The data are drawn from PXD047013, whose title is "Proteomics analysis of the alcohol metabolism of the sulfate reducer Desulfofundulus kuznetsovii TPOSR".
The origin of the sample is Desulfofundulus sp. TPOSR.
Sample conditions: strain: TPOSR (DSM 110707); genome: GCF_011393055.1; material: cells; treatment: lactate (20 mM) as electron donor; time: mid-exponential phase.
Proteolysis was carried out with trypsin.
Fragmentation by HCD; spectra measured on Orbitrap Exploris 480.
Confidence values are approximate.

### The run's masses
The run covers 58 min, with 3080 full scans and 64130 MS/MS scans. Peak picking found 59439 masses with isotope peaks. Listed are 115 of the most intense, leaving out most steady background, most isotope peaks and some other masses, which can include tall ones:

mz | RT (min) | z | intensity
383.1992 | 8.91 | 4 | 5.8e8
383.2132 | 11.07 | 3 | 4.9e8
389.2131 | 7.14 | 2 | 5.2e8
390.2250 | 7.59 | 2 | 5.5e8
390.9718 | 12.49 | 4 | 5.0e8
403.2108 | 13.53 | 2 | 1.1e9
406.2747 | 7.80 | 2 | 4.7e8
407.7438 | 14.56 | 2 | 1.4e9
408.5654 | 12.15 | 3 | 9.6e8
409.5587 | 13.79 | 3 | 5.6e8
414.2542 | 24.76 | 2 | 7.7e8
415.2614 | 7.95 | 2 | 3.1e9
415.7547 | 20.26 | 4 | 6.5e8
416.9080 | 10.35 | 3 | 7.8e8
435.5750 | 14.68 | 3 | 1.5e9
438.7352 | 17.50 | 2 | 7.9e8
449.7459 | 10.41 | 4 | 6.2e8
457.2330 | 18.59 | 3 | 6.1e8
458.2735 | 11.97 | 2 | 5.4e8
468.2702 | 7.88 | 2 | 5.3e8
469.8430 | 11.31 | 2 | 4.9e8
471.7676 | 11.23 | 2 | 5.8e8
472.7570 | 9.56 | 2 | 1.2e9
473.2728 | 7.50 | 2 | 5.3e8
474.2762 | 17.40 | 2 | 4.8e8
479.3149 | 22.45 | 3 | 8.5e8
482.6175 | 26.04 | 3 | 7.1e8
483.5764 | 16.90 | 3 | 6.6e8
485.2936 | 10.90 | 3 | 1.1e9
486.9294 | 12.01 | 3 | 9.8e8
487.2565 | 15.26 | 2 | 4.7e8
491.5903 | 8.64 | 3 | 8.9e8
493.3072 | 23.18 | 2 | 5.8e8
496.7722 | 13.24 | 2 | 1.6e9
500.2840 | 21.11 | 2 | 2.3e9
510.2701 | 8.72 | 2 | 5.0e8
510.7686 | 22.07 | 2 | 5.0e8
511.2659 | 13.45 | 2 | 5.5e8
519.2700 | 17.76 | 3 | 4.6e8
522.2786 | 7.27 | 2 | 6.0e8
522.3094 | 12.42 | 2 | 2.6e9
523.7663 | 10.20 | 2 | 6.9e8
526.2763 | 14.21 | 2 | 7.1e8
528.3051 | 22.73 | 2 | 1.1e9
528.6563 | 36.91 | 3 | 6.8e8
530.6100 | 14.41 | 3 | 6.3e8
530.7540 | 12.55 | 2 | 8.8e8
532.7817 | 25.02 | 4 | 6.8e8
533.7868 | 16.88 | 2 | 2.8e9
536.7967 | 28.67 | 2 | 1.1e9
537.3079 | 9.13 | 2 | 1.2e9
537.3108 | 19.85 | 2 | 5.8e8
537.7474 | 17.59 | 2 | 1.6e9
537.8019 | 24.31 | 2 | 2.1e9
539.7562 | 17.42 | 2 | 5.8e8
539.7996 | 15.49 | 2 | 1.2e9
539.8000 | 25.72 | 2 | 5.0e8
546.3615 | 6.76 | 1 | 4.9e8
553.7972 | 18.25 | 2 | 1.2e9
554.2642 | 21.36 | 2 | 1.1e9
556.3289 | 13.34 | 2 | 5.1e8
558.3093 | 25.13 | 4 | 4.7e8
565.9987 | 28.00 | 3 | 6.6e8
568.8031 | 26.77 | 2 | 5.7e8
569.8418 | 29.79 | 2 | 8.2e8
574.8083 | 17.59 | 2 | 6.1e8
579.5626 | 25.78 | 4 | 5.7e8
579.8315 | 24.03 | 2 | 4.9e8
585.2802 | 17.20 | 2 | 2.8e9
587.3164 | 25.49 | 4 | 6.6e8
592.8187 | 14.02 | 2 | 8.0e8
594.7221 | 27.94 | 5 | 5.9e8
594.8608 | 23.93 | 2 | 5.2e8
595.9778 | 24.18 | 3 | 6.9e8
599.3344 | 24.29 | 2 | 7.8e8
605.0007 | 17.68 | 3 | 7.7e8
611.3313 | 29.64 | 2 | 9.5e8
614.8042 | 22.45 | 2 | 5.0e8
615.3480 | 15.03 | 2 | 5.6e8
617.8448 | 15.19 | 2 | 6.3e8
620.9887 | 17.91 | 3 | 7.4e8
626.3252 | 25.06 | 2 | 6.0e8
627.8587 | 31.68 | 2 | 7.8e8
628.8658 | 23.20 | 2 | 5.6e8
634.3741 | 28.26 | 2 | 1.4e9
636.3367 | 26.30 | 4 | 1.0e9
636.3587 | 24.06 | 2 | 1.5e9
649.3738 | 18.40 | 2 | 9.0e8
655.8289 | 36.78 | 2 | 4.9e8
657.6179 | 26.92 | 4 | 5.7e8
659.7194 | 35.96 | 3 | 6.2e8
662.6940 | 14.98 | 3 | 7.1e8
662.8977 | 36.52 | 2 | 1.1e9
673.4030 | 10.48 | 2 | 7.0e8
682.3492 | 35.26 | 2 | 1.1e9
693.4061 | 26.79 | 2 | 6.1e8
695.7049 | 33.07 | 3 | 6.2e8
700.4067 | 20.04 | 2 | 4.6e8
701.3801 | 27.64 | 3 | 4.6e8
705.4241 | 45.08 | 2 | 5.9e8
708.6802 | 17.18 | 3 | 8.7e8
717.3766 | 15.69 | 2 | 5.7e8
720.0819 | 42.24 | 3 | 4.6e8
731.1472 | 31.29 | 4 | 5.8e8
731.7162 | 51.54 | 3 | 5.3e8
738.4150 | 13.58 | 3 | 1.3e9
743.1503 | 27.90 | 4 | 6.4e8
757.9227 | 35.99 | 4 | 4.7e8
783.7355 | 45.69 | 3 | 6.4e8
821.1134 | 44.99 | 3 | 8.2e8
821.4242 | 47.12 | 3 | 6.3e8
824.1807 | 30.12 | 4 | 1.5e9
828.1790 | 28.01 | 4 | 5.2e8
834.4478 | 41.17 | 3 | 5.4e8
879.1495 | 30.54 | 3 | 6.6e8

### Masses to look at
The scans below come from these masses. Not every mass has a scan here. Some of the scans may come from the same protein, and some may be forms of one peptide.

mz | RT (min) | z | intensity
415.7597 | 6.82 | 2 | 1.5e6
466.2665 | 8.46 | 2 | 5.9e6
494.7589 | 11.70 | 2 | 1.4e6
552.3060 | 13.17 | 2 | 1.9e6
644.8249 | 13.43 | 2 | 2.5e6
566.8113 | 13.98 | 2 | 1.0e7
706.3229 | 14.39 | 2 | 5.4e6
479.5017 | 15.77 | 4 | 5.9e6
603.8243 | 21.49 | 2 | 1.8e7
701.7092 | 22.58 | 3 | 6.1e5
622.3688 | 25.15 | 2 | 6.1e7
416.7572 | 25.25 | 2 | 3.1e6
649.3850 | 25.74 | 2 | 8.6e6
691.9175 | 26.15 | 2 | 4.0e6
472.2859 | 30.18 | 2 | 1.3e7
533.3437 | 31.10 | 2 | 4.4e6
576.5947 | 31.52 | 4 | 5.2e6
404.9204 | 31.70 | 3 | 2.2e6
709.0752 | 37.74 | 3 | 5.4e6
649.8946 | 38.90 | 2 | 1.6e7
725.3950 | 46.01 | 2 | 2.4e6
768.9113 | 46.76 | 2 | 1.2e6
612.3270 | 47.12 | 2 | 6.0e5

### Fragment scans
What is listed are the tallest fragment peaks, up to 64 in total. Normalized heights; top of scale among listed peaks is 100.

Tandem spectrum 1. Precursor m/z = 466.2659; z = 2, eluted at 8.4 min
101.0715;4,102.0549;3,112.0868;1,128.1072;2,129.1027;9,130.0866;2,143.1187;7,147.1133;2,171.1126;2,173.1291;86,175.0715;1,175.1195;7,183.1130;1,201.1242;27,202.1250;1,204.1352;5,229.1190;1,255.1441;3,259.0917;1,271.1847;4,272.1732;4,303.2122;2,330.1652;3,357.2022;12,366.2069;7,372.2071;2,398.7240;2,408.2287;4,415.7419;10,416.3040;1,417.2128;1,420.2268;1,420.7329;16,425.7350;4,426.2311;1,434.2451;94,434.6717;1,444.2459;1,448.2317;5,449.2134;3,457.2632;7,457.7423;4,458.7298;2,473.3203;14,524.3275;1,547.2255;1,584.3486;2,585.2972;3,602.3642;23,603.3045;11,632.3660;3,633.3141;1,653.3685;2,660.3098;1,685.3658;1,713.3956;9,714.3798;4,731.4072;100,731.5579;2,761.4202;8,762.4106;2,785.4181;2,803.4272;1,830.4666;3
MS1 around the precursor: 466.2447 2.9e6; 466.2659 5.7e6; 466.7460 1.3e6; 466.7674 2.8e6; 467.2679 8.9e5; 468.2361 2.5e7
Fragment annotation: y1 +K (147.1133), y2 +R (303.2122), y3 +L (416.3040), y4 +G (473.3203), y5 +E (602.3642), y6 +E (731.4072), y6^2 (366.2069), y7^2 +V (415.7419), b2 +TV (201.1242), b3 +E (330.1652), b7 (785.4181), y1-H2O (129.1027), y1-NH3 (130.0866), y5-H2O (584.3486), y6-H2O (713.3956), y6-NH3 (714.3798), y6-H2O^2 (357.2022), b2-H2O (183.1130), a2 (173.1291), prec-H2O^2 (457.2632), int(GL-CO) (143.1187), int(GL) (171.1126), int(VE) (229.1190), int(EE) (259.0917), E immonium (102.0549), R-NH3 immonium (112.0868), b2 iso1 (202.1250)
Ranking:
#1 TVEEGLRK, 99%

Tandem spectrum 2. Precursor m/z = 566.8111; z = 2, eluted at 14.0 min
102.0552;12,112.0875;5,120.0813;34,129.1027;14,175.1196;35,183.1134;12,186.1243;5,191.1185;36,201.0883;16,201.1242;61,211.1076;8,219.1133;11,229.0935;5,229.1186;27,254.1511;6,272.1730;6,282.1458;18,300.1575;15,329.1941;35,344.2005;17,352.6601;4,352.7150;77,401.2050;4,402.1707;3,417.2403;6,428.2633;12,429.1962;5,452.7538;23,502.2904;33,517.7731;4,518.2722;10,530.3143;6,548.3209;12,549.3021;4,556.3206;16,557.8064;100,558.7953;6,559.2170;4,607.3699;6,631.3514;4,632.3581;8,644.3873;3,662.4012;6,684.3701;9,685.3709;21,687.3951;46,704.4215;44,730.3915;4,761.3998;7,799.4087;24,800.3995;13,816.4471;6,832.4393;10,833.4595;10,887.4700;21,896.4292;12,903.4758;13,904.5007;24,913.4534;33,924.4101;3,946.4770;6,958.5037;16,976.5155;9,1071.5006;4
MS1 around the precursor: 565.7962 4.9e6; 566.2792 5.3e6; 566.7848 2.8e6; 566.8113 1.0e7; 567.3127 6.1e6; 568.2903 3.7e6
Fragment annotation: y1 +R (175.1196), y4 +YIR (607.3699), y5 +P (704.4215), y5^2 (352.7150), y6 +E (833.4595), y6^2 (417.2403), y7 +A (904.5007), y7^2 (452.7538), y8^2 +V (502.2904), b2 +EV (229.1186), b3 +A (300.1575), b4 +E (429.1962), b8 (958.5037), y5-NH3 (687.3951), y5-NH3^2 (344.2005), y6-NH3 (816.4471), y7-NH3 (887.4700), b2-H2O (211.1076), b3-H2O (282.1458), a1 (102.0552), a2 (201.1242), a4 (401.2050), prec-H2O^2 (557.8064), int(AE) (201.0883), int(PYIR) (530.3143), R-NH3 immonium (112.0875)
Ranking:
#1 EVAEPYIRR, 99%

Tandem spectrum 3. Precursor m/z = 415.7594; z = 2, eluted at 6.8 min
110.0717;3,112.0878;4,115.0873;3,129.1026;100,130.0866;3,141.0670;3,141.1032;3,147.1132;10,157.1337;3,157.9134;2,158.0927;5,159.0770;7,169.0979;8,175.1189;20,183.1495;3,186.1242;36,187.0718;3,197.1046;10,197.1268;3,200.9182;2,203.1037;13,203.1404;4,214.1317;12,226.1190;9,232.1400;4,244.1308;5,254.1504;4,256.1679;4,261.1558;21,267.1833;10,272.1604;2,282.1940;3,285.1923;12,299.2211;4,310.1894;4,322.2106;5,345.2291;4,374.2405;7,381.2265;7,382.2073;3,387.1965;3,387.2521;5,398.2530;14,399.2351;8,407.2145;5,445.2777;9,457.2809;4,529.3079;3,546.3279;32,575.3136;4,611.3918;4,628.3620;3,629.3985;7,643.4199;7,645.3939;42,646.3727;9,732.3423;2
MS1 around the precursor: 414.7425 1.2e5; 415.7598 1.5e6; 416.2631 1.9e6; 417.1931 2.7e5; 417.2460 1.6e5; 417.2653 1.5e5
Fragment annotation: y1 +K (147.1132), y2 +N (261.1558), y3 +I (374.2405), y4 +A (445.2777), y5 +T (546.3279), y6 +V (645.3939), y7^2 +K (387.2521), b2 +GK (186.1242), b3 +V (285.1923), b5 +TA (457.2809), y1-H2O (129.1026), y1-NH3 (130.0866), y2-NH3 (244.1308), y6-NH3 (628.3620), b2-NH3 (169.0979), b3-H2O (267.1833), int(VTA-H2O) (254.1504), int(VTA) (272.1604)
Ranking:
#1 GKVTAINK, 99%

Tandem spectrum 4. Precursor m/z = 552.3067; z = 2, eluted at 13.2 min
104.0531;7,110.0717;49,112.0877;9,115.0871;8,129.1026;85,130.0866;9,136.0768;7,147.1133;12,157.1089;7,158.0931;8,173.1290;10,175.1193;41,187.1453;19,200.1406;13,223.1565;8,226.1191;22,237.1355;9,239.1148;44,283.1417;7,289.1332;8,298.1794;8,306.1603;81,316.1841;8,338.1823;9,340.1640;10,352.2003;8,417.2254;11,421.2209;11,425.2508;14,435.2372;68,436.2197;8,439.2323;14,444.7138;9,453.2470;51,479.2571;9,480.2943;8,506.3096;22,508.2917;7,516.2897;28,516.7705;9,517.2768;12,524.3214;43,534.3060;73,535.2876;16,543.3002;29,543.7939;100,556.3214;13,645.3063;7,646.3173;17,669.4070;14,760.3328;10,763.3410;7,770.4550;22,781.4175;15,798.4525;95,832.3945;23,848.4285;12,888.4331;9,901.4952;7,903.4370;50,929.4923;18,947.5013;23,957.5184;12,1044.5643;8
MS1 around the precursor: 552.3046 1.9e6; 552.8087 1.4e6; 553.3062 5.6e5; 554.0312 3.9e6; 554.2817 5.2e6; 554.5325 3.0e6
Fragment annotation: y1 +R (175.1193), y2 +M (306.1603), y7 (848.4285), y8 +V (947.5013), b5 (556.3214), b6 +I (669.4070), b7 +E (798.4525), b8 +M (929.4923), y1-H2O (157.1089), y1-NH3 (158.0931), y2-NH3 (289.1332), b7-NH3 (781.4175), a7 (770.4550), a8 (901.4952), prec-H2O^2 (543.3002), prec-NH3^2 (543.7939), M immonium (104.0531), R-NH3 immonium (112.0877)
Ranking:
#1 RVQTAIEMR, 99%

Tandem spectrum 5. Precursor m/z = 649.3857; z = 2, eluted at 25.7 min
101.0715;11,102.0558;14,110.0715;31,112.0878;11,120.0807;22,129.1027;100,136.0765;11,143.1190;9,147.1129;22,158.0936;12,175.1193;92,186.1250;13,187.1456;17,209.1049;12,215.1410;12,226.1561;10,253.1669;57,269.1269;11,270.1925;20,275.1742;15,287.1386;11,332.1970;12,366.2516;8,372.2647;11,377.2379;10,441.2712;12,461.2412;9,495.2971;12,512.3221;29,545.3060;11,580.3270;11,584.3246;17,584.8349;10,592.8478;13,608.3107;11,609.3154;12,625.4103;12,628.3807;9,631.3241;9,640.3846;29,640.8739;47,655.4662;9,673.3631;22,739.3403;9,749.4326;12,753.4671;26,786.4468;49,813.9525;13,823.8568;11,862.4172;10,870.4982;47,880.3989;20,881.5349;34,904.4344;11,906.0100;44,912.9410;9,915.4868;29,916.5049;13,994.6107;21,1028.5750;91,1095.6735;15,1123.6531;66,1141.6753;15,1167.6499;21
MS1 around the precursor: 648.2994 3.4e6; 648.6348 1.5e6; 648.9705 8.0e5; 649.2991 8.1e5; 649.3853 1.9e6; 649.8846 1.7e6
Fragment annotation: y1 +R (175.1193), y4 +QLE (545.3060), y5 +Q (673.3631), y6 +L (786.4468), y7 +E (915.4868), y8 +L (1028.5750), y9^2 +R (592.8478), b2 +IR (270.1925), b4 +LE (512.3221), b5 +L (625.4103), b6 +Q (753.4671), b6^2 (377.2379), b7 +Q (881.5349), b7^2 (441.2712), b8 +L (994.6107), b9 +E (1123.6531), y1-NH3 (158.0936), y2-NH3 (287.1386), y9-NH3 (1167.6499), y9-NH3^2 (584.3246), b2-NH3 (253.1669), b3-NH3 (366.2516), b4-NH3 (495.2971), prec-H2O^2 (640.3846), prec-NH3^2 (640.8739), Q immonium (101.0715), E immonium (102.0558), R-NH3 immonium (112.0878)
Ranking:
#1 IRLELQQLER, 99%

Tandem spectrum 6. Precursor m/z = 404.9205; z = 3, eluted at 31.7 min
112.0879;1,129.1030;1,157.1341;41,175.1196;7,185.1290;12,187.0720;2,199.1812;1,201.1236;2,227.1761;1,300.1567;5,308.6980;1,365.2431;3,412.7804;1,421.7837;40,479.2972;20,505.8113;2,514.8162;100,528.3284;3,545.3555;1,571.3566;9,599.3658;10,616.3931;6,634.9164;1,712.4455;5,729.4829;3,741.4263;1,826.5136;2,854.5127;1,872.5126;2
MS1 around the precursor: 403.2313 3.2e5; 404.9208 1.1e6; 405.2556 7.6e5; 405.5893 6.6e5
Fragment annotation: y1 +R (175.1196), y5 (616.3931), y5^2 (308.6980), y6 +L (729.4829), y6^2 (365.2431), y7^2 +L (421.7837), y8^2 +D (479.2972), y9^2 +A (514.8162), y10^2 +L (571.3566), b2 +AL (185.1290), y5-NH3 (599.3658), y6-NH3 (712.4455), y7-H2O^2 (412.7804), y9-H2O^2 (505.8113), a2 (157.1341), int(AD) (187.0720), int(LL-CO) (199.1812), int(LL) (227.1761), int(LAD) (300.1567), R-NH3 immonium (112.0879)
Ranking:
#1 ALADLLTARLR, 98%

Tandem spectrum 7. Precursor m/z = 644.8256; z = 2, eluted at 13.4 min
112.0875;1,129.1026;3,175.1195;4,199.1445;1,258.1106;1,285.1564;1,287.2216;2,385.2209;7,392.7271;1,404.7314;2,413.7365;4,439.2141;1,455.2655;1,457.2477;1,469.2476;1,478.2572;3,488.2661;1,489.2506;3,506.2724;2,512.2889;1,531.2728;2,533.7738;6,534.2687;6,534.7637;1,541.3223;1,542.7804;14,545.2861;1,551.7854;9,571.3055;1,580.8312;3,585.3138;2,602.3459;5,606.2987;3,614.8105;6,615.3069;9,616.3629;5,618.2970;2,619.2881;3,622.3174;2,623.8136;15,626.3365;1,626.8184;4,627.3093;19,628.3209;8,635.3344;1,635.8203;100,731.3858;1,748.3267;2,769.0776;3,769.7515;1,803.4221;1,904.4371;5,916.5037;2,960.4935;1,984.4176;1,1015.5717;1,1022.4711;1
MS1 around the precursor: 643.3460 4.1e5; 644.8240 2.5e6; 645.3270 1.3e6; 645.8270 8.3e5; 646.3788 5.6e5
Fragment annotation: y4 (619.2881), y5 +E (748.3267), y6 +R (904.4371), b3 +RLD (385.2209), b4 +R (541.3223), b6^2 +ER (413.7365), b7^2 +E (478.2572), b8^2 +E (542.7804), b6-H2O^2 (404.7314), b7-H2O^2 (469.2476), b8-H2O^2 (533.7738), b8-NH3^2 (534.2687), prec-H2O^2 (635.8203), R-NH3 immonium (112.0875)
Ranking:
#1 RLDREREEW, 98%

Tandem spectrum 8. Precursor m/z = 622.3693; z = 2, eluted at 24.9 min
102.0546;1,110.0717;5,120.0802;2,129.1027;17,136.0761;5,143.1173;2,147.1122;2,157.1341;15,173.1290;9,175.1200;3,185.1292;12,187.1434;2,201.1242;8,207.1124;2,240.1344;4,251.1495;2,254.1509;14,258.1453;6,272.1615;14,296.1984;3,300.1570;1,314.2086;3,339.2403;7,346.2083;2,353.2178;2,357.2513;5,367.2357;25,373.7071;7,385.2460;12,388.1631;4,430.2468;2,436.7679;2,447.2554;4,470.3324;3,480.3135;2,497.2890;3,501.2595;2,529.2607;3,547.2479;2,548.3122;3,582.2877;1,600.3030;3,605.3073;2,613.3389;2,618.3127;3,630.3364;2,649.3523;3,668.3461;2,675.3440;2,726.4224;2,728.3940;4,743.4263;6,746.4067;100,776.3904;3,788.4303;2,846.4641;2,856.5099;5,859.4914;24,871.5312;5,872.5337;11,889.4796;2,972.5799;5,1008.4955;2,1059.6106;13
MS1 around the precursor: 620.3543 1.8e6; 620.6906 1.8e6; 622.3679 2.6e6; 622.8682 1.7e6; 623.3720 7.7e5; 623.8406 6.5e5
Fragment annotation: nothing assigned
Ranking: unassigned

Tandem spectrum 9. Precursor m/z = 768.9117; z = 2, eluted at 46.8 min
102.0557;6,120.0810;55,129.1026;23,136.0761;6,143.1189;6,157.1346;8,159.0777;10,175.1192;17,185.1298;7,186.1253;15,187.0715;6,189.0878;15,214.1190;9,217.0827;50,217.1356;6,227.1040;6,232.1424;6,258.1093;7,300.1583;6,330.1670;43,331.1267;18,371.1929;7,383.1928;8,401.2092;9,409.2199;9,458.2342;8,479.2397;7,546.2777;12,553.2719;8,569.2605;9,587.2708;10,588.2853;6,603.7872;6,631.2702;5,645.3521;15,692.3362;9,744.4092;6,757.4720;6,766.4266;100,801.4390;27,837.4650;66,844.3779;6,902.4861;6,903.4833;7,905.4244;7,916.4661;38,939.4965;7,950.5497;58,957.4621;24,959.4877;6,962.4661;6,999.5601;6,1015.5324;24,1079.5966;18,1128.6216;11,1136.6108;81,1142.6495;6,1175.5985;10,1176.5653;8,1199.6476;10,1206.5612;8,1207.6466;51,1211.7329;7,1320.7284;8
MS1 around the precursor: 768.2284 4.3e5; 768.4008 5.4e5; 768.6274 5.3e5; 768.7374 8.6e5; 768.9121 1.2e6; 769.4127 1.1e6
Fragment annotation: y1 +R (175.1192), y3 +SF (409.2199), y6 +PFL (766.4266), y7 +A (837.4650), y8 +L (950.5497), y9 +E (1079.5966), y10 +G (1136.6108), y11 +A (1207.6466), y12 +L (1320.7284), b2 +SE (217.0827), b3 +L (330.1670), b4 +A (401.2092), b6 +GE (587.2708), b4-H2O (383.1928), b6-H2O (569.2605), a2 (189.0878), int(LA-CO) (157.1346), int(GE-CO) (159.0777), int(LA) (185.1298), int(GE) (187.0715), int(AGE) (258.1093), int(GEL) (300.1583), int(ELAG) (371.1929), E immonium (102.0557), F immonium (120.0810)
Ranking:
#1 SELAGELAPFLSFR, 99%

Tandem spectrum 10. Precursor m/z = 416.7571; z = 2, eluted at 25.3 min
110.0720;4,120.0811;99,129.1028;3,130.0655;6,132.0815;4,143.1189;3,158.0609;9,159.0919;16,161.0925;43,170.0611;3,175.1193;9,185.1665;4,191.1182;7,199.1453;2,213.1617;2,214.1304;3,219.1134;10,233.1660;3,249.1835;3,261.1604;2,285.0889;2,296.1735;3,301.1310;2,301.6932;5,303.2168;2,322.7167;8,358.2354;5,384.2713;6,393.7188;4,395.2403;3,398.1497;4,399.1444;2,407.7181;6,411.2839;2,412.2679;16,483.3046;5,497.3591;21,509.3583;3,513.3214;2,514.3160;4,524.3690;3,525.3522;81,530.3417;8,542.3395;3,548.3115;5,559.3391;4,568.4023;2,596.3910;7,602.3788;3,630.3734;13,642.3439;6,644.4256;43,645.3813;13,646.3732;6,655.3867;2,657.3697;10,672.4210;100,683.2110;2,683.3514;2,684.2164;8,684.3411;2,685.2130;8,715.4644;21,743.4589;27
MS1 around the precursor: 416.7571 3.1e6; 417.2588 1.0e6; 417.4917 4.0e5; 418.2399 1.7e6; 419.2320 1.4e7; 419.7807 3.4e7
Fragment annotation: y2 +AA (161.0925), b2 +GR (214.1304), b4 +VV (412.2679), b5 +I (525.3522), b6 +F (672.4210), b7 +A (743.4589), b3-NH3 (296.1735), b4-NH3 (395.2403), a4 (384.2713), a5 (497.3591), a6 (644.4256), a7 (715.4644), int(VI-CO) (185.1665), int(FA-CO) (191.1182), int(VV) (199.1453), int(VI) (213.1617), int(FA) (219.1134), int(IF-CO) (233.1660), int(IF) (261.1604), F immonium (120.0811)
Ranking:
#1 GRVVIFAA, 95%

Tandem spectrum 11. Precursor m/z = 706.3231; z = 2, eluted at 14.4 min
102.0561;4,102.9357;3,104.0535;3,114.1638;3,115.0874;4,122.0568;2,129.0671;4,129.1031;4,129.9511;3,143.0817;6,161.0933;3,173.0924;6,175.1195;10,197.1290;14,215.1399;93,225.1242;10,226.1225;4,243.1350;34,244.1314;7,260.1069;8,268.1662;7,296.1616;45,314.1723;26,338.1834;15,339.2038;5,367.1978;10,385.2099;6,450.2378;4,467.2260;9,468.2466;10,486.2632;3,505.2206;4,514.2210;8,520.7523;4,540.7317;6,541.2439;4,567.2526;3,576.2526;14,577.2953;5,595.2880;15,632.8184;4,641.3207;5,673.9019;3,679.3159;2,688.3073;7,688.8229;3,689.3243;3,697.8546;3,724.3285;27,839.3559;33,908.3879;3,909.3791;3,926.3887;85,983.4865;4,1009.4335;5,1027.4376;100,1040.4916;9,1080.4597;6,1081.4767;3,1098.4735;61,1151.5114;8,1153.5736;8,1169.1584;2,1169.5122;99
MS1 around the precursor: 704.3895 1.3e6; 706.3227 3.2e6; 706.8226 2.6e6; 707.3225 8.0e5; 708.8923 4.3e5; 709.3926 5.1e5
Fragment annotation: y1 +R (175.1195), y2 +Y (338.1834), y3 +E (467.2260), y4 +Q (595.2880), y5 +E (724.3285), y6 +D (839.3559), y7 +S (926.3887), y8 +T (1027.4376), y8^2 (514.2210), y9 +A (1098.4735), y10 +A (1169.5122), b2 +EI (243.1350), b3 +A (314.1723), b4 +A (385.2099), y8-H2O (1009.4335), y8-H2O^2 (505.2206), y9-H2O (1080.4597), y9-H2O^2 (540.7317), y10-H2O (1151.5114), y10-H2O^2 (576.2526), b2-H2O (225.1242), b3-H2O (296.1616), b4-H2O (367.1978), b5-H2O (468.2466), a1 (102.0561), a2 (215.1399), int(AA-CO) (115.0874), int(AA) (143.0817), int(AT) (173.0924), int(AAT) (244.1314)
Ranking:
#1 EIAATSDEQEYR, 99%

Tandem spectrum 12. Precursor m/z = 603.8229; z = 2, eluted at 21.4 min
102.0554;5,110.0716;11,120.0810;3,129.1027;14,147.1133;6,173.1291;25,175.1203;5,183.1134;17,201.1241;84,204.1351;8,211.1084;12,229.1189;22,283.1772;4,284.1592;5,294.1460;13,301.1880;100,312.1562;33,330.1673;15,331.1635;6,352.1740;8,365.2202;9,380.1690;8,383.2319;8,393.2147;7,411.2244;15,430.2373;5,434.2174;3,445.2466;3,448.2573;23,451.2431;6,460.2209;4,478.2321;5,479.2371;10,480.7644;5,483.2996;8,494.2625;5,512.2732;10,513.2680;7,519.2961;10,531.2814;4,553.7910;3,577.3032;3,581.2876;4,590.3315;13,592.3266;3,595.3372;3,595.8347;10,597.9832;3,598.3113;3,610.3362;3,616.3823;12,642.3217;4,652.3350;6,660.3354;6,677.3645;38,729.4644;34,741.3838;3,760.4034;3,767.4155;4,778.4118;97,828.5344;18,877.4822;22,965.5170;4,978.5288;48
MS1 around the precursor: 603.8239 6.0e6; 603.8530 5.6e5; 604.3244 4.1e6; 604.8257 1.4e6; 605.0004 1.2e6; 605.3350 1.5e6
Fragment annotation: y1 +K (147.1133), y2 +G (204.1351), y3 +P (301.1880), y4 +F (448.2573), y5 +A (519.2961), y6 +A (590.3315), y7 +S (677.3645), y8 +T (778.4118), y9 +V (877.4822), y10 +T (978.5288), b2 +EV (229.1189), b3 +T (330.1673), y1-H2O (129.1027), y3-H2O (283.1772), y3-NH3 (284.1592), y7-NH3 (660.3354), y8-H2O (760.4034), y9-H2O^2 (430.2373), y10-H2O^2 (480.7644), b2-H2O (211.1084), b3-H2O (312.1562), b4-H2O (411.2244), b5-H2O (512.2732), b8-H2O (741.3838), a1 (102.0554), a2 (201.1241), int(TSAA) (331.1635), F immonium (120.0810)
Ranking:
#1 EVTVTSAAFPGK, 99%

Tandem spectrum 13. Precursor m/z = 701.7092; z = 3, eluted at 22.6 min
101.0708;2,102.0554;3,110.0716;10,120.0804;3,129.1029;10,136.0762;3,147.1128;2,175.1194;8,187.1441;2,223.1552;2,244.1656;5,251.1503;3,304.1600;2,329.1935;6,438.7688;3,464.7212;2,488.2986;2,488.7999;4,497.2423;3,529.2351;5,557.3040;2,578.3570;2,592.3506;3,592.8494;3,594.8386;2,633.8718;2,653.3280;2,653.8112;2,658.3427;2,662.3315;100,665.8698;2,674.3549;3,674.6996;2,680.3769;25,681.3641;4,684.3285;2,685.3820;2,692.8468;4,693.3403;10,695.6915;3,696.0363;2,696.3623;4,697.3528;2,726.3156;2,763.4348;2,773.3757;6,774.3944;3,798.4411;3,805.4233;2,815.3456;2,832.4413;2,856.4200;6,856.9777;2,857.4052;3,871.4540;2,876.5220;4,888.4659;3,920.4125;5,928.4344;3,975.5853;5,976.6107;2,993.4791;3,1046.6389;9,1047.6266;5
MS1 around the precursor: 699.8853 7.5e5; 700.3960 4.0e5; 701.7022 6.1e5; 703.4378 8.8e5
Fragment annotation: y1 +R (175.1194), y3 +PG (329.1935), y5 +VE (557.3040), y6 +T (658.3427), y7 +D (773.3757), y8 +M(+15.99) (920.4125), y9^2 +H (529.2351), y15^2 (832.4413), b7 (763.4348), b8 +L (876.5220), b8^2 (438.7688), b9 +V (975.5853), b9^2 (488.2986), b10 +A (1046.6389), b11^2 +H (592.3506), b12^2 +M(+15.99) (665.8698), y9-CH4SO^2 (497.2423), y12-NH3^2 (662.3315), prec-H2O^3 (695.6915), prec-NH3^3 (696.0363), E immonium (102.0554), H immonium (110.0716), b11^2 iso1 (592.8494)
Ranking:
#1 GPERPLLLVAHM(+15.99)DTVEPGR, 99%

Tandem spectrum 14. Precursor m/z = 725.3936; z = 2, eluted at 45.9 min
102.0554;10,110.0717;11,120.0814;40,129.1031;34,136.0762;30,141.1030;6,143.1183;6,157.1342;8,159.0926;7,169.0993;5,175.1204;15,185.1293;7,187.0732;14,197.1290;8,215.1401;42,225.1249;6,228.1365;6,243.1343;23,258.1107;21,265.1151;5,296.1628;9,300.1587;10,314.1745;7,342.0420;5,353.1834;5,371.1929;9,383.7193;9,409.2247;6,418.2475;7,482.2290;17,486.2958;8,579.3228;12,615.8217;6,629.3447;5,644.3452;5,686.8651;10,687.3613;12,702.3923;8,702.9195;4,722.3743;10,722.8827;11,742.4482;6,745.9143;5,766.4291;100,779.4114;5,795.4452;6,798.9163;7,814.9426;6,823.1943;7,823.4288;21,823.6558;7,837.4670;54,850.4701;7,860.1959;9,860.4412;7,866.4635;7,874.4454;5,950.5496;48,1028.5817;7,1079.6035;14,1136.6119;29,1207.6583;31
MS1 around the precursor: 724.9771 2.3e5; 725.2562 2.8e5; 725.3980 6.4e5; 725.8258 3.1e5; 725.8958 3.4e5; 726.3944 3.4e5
Compared with scan 9, this peptide measures about 87.04 Da lighter. Shared peaks include scan 9's y1, y3, y6, y7, y8, y9, y10 and y11. Shifted by that mass: that scan's b3 to 243.1343 (b2 here), b4 to 314.1745 (b3 here).
Fragment annotation: y1 +R (175.1204), y3 +SF (409.2247), y6 +PFL (766.4291), y6^2 (383.7193), y7 +A (837.4670), y8 +L (950.5496), y9 +E (1079.6035), y10 +G (1136.6119), y11 +A (1207.6583), b2 +EL (243.1343), b3 +A (314.1745), b4 +G (371.1929), b2-H2O (225.1249), b3-H2O (296.1628), b4-H2O (353.1834), b5-H2O (482.2290), a1 (102.0554), a2 (215.1401), int(AP-CO) (141.1030), int(LA-CO) (157.1342), int(AP) (169.0993), int(LA) (185.1293), int(GE) (187.0732), int(AGE) (258.1107), int(GEL) (300.1587), F immonium (120.0814)
Ranking:
#1 ELAGELAPFLSFR, 99%

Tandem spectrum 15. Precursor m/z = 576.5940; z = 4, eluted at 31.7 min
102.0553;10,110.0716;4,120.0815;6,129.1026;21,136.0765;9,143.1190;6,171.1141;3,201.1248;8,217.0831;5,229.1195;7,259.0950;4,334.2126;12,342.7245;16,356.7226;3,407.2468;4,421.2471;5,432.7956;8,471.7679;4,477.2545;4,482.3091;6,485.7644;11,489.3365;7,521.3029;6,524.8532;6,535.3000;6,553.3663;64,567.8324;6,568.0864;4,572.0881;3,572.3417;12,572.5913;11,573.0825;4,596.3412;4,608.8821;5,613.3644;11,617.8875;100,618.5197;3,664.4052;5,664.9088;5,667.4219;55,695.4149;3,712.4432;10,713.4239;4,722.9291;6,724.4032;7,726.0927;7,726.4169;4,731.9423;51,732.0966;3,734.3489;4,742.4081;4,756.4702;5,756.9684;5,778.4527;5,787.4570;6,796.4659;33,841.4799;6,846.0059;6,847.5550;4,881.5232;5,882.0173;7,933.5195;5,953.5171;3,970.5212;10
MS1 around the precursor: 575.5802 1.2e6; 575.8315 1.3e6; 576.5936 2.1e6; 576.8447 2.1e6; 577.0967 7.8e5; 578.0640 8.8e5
Fragment annotation: y4 (482.3091), y7^2 +LLR (432.7956), y8^2 +I (489.3365), y9^2 +A (524.8532), y10^2 +G (553.3663), y11^2 +E (617.8875), y12^2 +V (667.4219), y13^2 +E (731.9423), y14^2 +E (796.4659), y15^2 +V (846.0059), y16^2 +A (881.5232), b6 (613.3644), b7 +V (712.4432), b7^2 (356.7226), b8 +E (841.4799), b8^2 (421.2471), b9 +E (970.5212), b9^2 (485.7644), b10^2 +V (535.3000), y7-NH3 (847.5550), y11-H2O^2 (608.8821), y13-H2O^2 (722.9291), y14-H2O^2 (787.4570), b6-NH3 (596.3412), b7-NH3 (695.4149), b9-NH3^2 (477.2545), prec-H2O^4 (572.0881), prec-NH3^4 (572.3417), int(AV-CO) (143.1190), int(AV) (171.1141), int(VE-CO) (201.1248), int(VE) (229.1195), int(EE) (259.0950), E immonium (102.0553), prec-NH3^4 iso1 (572.5913), y16^2 iso1 (882.0173)
Ranking:
#1 KGDKLAVEEVEGAILLRPIPR, 99%

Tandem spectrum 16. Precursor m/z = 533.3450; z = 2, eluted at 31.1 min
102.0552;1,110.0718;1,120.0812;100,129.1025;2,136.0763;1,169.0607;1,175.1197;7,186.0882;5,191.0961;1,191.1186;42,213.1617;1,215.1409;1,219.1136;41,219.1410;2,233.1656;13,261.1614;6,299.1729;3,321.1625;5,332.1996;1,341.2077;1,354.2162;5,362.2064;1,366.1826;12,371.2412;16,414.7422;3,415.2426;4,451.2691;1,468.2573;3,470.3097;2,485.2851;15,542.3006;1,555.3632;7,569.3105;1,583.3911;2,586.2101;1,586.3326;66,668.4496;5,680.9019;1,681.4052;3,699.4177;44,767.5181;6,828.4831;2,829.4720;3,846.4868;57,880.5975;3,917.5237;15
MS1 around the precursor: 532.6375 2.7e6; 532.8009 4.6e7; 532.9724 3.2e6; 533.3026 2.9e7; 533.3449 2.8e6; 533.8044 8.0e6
Fragment annotation: y1 +R (175.1197), y5 (555.3632), y6 +L (668.4496), y7 +V (767.5181), y8 +I (880.5975), b2 +GQ (186.0882), b3 +I (299.1729), b2-NH3 (169.0607)
Ranking:
#1 GQIVLPVALR, 90%
Probably co-isolated: FAFLTNPVR/2 at m/z 532.80, with b2 (219.1136), b3 (366.1826), y3 (371.2412), y4 (485.2851), y5 (586.3326), y6 (699.4177), y7 (846.4868), y8 (917.5237)

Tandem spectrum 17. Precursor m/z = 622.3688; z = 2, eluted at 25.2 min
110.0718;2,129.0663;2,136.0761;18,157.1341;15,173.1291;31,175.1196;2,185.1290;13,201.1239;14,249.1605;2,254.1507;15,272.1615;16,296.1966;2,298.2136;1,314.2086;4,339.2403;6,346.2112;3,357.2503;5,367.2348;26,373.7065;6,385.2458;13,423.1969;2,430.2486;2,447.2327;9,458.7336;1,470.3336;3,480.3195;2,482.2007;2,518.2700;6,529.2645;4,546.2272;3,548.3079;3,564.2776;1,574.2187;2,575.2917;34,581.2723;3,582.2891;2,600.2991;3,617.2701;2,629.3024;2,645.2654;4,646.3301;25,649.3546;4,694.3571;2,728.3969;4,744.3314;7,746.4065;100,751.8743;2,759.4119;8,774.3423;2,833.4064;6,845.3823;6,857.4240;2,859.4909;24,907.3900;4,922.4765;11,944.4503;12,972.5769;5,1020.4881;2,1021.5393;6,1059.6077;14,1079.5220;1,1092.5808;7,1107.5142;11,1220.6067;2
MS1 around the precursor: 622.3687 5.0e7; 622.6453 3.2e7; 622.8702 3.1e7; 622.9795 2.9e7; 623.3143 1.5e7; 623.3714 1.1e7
Fragment annotation: nothing assigned
Ranking: unassigned
Some peaks fit a peptide that may have been co-isolated: SLYDTGHAVYLAGAGNTR/3 at m/z 622.65, with y1 (175.1196), b2 (201.1239), y4 (447.2327), y5 (518.2700), y6 (575.2917), y7 (646.3301), y8 (759.4119), b7 (774.3423), b8 (845.3823), y9 (922.4765), b9 (944.4503), y10 (1021.5393), y11 (1092.5808), b10 (1107.5142)

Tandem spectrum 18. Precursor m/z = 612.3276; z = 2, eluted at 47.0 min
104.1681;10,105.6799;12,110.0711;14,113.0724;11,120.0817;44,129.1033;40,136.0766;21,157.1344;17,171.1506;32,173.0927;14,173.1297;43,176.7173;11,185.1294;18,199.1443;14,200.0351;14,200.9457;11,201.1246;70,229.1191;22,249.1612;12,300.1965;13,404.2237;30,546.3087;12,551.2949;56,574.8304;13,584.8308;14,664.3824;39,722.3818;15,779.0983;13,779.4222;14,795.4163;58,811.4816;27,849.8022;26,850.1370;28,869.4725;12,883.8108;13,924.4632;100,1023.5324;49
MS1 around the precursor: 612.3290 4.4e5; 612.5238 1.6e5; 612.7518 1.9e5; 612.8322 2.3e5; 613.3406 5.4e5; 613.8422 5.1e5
Fragment annotation: y4 (404.2237), y5 +F (551.2949), y6 +L (664.3824), y7 +M (795.4163), y8 +E (924.4632), y9 +V (1023.5324), b2 +SL (201.1246), b3 +V (300.1965), a2 (173.1297), int(VE) (229.1191), F immonium (120.0817)
Ranking:
#1 SLVEMLFSAAR, 99%

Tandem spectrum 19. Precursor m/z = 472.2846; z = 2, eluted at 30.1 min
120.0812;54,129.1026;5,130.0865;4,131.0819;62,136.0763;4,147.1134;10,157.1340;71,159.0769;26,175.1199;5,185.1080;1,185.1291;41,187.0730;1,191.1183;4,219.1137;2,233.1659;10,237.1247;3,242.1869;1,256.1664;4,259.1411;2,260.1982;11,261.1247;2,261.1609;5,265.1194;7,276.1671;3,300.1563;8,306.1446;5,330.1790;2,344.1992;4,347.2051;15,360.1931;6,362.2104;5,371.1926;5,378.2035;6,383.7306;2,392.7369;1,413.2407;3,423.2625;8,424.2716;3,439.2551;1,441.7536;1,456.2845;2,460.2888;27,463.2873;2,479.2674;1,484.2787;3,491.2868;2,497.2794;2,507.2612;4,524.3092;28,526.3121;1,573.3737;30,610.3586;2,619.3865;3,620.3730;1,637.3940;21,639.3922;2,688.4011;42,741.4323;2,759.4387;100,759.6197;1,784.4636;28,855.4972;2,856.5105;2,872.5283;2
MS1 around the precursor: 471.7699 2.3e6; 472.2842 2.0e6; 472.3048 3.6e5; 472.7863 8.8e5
Against scan 6, the neutral mass is about 269.19 Da lighter. The peaks in common include scan 6's b2 and y1. Shifted by that mass: that scan's y5 to 347.2051 (y3 here), y6 to 460.2888 (y4 here).
Fragment annotation: y1 +R (175.1199), y3 +TA (347.2051), y4 +L (460.2888), y5 +L (573.3737), y6 +D (688.4011), y7 +A (759.4387), y8 +L (872.5283), b2 +AL (185.1291), b3 +A (256.1664), b4 +D (371.1926), b5 +L (484.2787), y3-NH3 (330.1790), y7-H2O (741.4323), y8-NH3 (855.4972), a2 (157.1340), a5 (456.2845), int(AD-CO) (159.0769), int(AD) (187.0730), int(LAD) (300.1563), int(LADL) (413.2407)
Ranking:
#1 ALADLLTAR, 95%

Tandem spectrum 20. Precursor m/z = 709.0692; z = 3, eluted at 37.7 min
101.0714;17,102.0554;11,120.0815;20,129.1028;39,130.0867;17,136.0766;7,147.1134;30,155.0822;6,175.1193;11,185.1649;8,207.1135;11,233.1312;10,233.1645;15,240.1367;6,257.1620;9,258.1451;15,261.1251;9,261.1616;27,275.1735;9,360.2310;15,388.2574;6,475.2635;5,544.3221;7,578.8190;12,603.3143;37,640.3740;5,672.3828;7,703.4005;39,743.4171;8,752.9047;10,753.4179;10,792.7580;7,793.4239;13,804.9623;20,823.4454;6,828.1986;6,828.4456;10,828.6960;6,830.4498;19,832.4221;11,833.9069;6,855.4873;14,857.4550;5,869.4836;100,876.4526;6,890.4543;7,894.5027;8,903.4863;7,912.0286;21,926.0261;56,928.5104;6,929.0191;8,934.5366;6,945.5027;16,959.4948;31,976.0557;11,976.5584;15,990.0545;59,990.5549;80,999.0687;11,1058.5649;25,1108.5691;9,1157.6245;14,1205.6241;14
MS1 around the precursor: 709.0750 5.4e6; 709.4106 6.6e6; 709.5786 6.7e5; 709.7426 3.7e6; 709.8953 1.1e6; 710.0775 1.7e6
Fragment annotation: y1 +K (147.1134), y2 +Q (275.1735), y3 +L (388.2574), y15^2 (928.5104), b13^2 (804.9623), b14^2 +E (869.4836), b15^2 +L (926.0261), b16^2 +Q (990.0545), y1-H2O (129.1028), y1-NH3 (130.0867), y2-H2O (257.1620), y2-NH3 (258.1451), y7-H2O (828.4456), prec-NH3^3 (703.4005), Q immonium (101.0714), E immonium (102.0554), y15^2 iso1 (929.0191), b16^2 iso1 (990.5549)
Ranking:
#1 IRLELQQLERLSEELQK, 90%
Probably co-isolated: VIPYLDELTAGAR/2 at m/z 709.39, with y1 (175.1193), y5 (475.2635), y8 (832.4221), y9 (945.5027), y10 (1108.5691), y11 (1205.6241)

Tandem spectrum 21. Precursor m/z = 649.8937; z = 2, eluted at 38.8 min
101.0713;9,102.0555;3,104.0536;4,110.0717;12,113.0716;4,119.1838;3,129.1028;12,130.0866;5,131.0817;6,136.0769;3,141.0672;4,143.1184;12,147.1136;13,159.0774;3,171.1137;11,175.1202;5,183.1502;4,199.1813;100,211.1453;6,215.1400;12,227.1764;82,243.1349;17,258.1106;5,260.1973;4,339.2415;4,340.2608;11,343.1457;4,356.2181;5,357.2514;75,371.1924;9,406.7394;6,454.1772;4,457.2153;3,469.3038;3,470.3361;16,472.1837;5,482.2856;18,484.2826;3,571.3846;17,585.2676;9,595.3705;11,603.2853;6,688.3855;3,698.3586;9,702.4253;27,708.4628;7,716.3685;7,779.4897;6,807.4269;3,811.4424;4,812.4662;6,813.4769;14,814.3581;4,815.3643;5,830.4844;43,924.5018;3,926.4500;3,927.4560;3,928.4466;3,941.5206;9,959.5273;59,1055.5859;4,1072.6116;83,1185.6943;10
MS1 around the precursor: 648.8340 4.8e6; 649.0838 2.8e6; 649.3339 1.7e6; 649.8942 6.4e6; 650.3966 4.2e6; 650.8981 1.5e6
Fragment annotation: y1 +K (147.1136), y2 +L (260.1973), y3 +P (357.2514), y4 +L (470.3361), y5 +T (571.3846), y6 +M (702.4253), y7 +Q (830.4844), y8 +E (959.5273), y9 +L (1072.6116), y10 +L (1185.6943), b2 +LL (227.1764), b3 +L (340.2608), b4 +E (469.3038), y1-H2O (129.1028), y1-NH3 (130.0866), y3-H2O (339.2415), y7-H2O (812.4662), y7-H2O^2 (406.7394), y8-H2O (941.5206), y9-NH3 (1055.5859), b7-H2O (811.4424), a2 (199.1813), int(LP-CO) (183.1502), int(LP) (211.1453), int(TL) (215.1400), int(LE) (243.1349), int(EQ) (258.1106), int(LLE) (356.2181), int(LEQ) (371.1924), int(LLEQ) (484.2826), Q immonium (101.0713), E immonium (102.0555), M immonium (104.0536)
Ranking:
#1 LLLEQMTLPLK, 99%

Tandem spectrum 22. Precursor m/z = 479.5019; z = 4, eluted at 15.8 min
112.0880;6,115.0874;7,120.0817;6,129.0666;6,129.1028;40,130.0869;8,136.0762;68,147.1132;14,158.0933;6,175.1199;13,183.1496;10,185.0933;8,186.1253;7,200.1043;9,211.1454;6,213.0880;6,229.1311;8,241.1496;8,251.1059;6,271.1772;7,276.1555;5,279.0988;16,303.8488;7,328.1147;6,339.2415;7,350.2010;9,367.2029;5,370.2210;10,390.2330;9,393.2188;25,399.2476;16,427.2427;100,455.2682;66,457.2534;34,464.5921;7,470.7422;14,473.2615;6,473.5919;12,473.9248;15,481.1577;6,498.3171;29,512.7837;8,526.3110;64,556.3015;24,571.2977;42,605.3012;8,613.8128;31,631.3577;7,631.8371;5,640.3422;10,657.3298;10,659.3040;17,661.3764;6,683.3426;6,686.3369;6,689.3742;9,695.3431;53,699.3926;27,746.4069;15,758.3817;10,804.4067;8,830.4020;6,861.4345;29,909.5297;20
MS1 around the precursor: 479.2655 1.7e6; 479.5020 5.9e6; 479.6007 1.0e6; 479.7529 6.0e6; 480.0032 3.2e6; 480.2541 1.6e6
Fragment annotation: y1 +R (175.1199), y4 +PNA (457.2534), y4^2 (229.1311), y5 +N (571.2977), y6 +K (699.3926), y6^2 (350.2010), y8 +PL (909.5297), y8^2 (455.2682), y8^3 (303.8488), y9^2 +D (512.7837), y10^2 +S (556.3015), y11^2 +D (613.8128), y12^2 +Y (695.3431), y15^2 +NGV (830.4020), b3 +RVN (370.2210), b4 +G (427.2427), b5 +V (526.3110), b6 +Y (689.3742), b7 +D (804.4067), y1-NH3 (158.0933), y11-NH3^2 (605.3012), y12-H2O^2 (686.3369), a4 (399.2476), a5 (498.3171), a6 (661.3764), int(PL-CO) (183.1496), int(DP-CO) (185.0933), int(PL) (211.1454), int(DP) (213.0880), int(YD-CO) (251.1059), int(YD) (279.0988), int(PLK) (339.2415), int(YDSD) (481.1577), R-NH3 immonium (112.0880), Y immonium (136.0762)
Ranking:
#1 RVNGVYDSDPLKNPNAR, 99%

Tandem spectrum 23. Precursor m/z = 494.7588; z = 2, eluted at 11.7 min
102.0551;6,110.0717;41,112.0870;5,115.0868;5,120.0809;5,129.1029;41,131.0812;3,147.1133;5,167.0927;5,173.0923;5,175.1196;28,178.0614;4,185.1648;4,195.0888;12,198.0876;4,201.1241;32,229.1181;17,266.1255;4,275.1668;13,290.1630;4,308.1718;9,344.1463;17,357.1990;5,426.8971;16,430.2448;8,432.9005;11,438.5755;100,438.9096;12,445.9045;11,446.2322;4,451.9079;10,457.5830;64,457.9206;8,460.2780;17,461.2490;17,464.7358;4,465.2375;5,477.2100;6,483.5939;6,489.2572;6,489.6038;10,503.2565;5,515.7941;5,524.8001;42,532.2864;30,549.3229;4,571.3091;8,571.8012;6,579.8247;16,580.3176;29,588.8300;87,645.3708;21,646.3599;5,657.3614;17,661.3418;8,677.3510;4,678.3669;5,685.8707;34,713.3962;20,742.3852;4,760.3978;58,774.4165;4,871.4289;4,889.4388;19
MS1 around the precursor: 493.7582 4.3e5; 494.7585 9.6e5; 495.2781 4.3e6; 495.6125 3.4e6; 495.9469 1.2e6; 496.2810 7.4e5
Fragment annotation: y1 +R (175.1196), y4 +TNA (461.2490), y5 +A (532.2864), y6 +L (645.3708), y7 +D (760.3978), y8 +E (889.4388), b2 +VE (229.1181), b3 +D (344.1463), y7-H2O (742.3852), y8-H2O (871.4289), a2 (201.1241), E immonium (102.0551), R-NH3 immonium (112.0870)
Ranking:
#1 VEDLATNAR, 99%

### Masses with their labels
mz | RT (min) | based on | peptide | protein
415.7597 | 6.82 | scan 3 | GKVTAINK | HlyD family secretion protein (A0A1M6HZN2)
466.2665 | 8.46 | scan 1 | TVEEGLRK | DUF1640 domain-containing protein (A0A1M6IH88)
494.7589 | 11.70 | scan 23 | VEDLATNAR | Peptidase T-like protein (A0A1M6I7I3)
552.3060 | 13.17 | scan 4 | RVQTAIEMR | pyrH
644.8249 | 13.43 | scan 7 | RLDREREEW | AbrB/MazE/SpoVT family DNA-binding domain-containing protein (A0A6N7IPU2)
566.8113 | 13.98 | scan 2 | EVAEPYIRR | pyrH
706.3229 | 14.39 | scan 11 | EIAATSDEQEYR | DUF1640 domain-containing protein (A0A1M6IH88)
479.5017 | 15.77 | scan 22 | RVNGVYDSDPLKNPNAR | pyrH
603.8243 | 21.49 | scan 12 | EVTVTSAAFPGK | HlyD family secretion protein (A0A1M6HZN2)
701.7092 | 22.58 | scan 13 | GPERPLLLVAHM(+15.99)DTVEPGR | Peptidase T-like protein (A0A1M6I7I3)
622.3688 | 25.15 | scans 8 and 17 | unknown | -
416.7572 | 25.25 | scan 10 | GRVVIFAA | pyrH
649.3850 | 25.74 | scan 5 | IRLELQQLER | HepT-like domain-containing protein (A0A1M6HQP1)
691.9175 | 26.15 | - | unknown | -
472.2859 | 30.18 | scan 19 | ALADLLTAR | Peptidase T-like protein (A0A1M6I7I3)
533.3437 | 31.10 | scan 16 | GQIVLPVALR | AbrB/MazE/SpoVT family DNA-binding domain-containing protein (A0A6N7IPU2)
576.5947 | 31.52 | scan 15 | KGDKLAVEEVEGAILLRPIPR | AbrB/MazE/SpoVT family DNA-binding domain-containing protein (A0A6N7IPU2)
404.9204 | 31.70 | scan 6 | ALADLLTARLR | Peptidase T-like protein (A0A1M6I7I3)
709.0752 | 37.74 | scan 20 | IRLELQQLERLSEELQK | HepT-like domain-containing protein (A0A1M6HQP1)
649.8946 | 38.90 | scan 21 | LLLEQMTLPLK | HepT-like domain-containing protein (A0A1M6HQP1)
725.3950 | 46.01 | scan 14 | ELAGELAPFLSFR | HepT-like domain-containing protein (A0A1M6HQP1)
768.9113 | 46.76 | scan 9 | SELAGELAPFLSFR | HepT-like domain-containing protein (A0A1M6HQP1)
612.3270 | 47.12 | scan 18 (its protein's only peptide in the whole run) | SLVEMLFSAAR | Flagellar hook-length control protein FliK (A0A1M6LS33) (rests on one peptide)

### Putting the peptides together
- Scans 1 and 11: 2 peptides of DUF1640 domain-containing protein (SAMN02745219_02317, A0A1M6IH88, Desulfofundulus thermosubterraneus). These scans cover residues 7-18 and 94-101 of its 170 residues.
- Scans 2, 4, 10 and 22: 4 peptides of Uridylate kinase (pyrH, A0A1M6B361, Desulfofundulus thermosubterraneus). These scans cover residues 101-118, 127-134 and 164-180 of its 243 residues.
- Scans 3 and 12: 2 peptides of HlyD family secretion protein (SAMN02745219_02155, A0A1M6HZN2, Desulfofundulus thermosubterraneus). These scans cover residues 307-318 and 322-329 of its 372 residues.
- Scans 5, 9, 14, 20 and 21: 5 peptides of HepT-like domain-containing protein (SAMN02745219_02083, A0A1M6HQP1, Desulfofundulus thermosubterraneus). These scans cover residues 13-29, 83-93 and 102-115 of its 173 residues.
- Scans 6, 13, 19 and 23: 4 peptides of Peptidase T-like protein (SAMN02745219_02233, A0A1M6I7I3, Desulfofundulus thermosubterraneus). These scans cover residues 26-36, 66-84 and 352-360 of its 371 residues.
- Scans 7, 15 and 16: 3 peptides of AbrB/MazE/SpoVT family DNA-binding domain-containing protein (GFC01_06555, A0A6N7IPU2, Desulfofundulus thermobenzoicus). These scans cover residues 12-21, 28-48 and 75-83 of its 83 residues.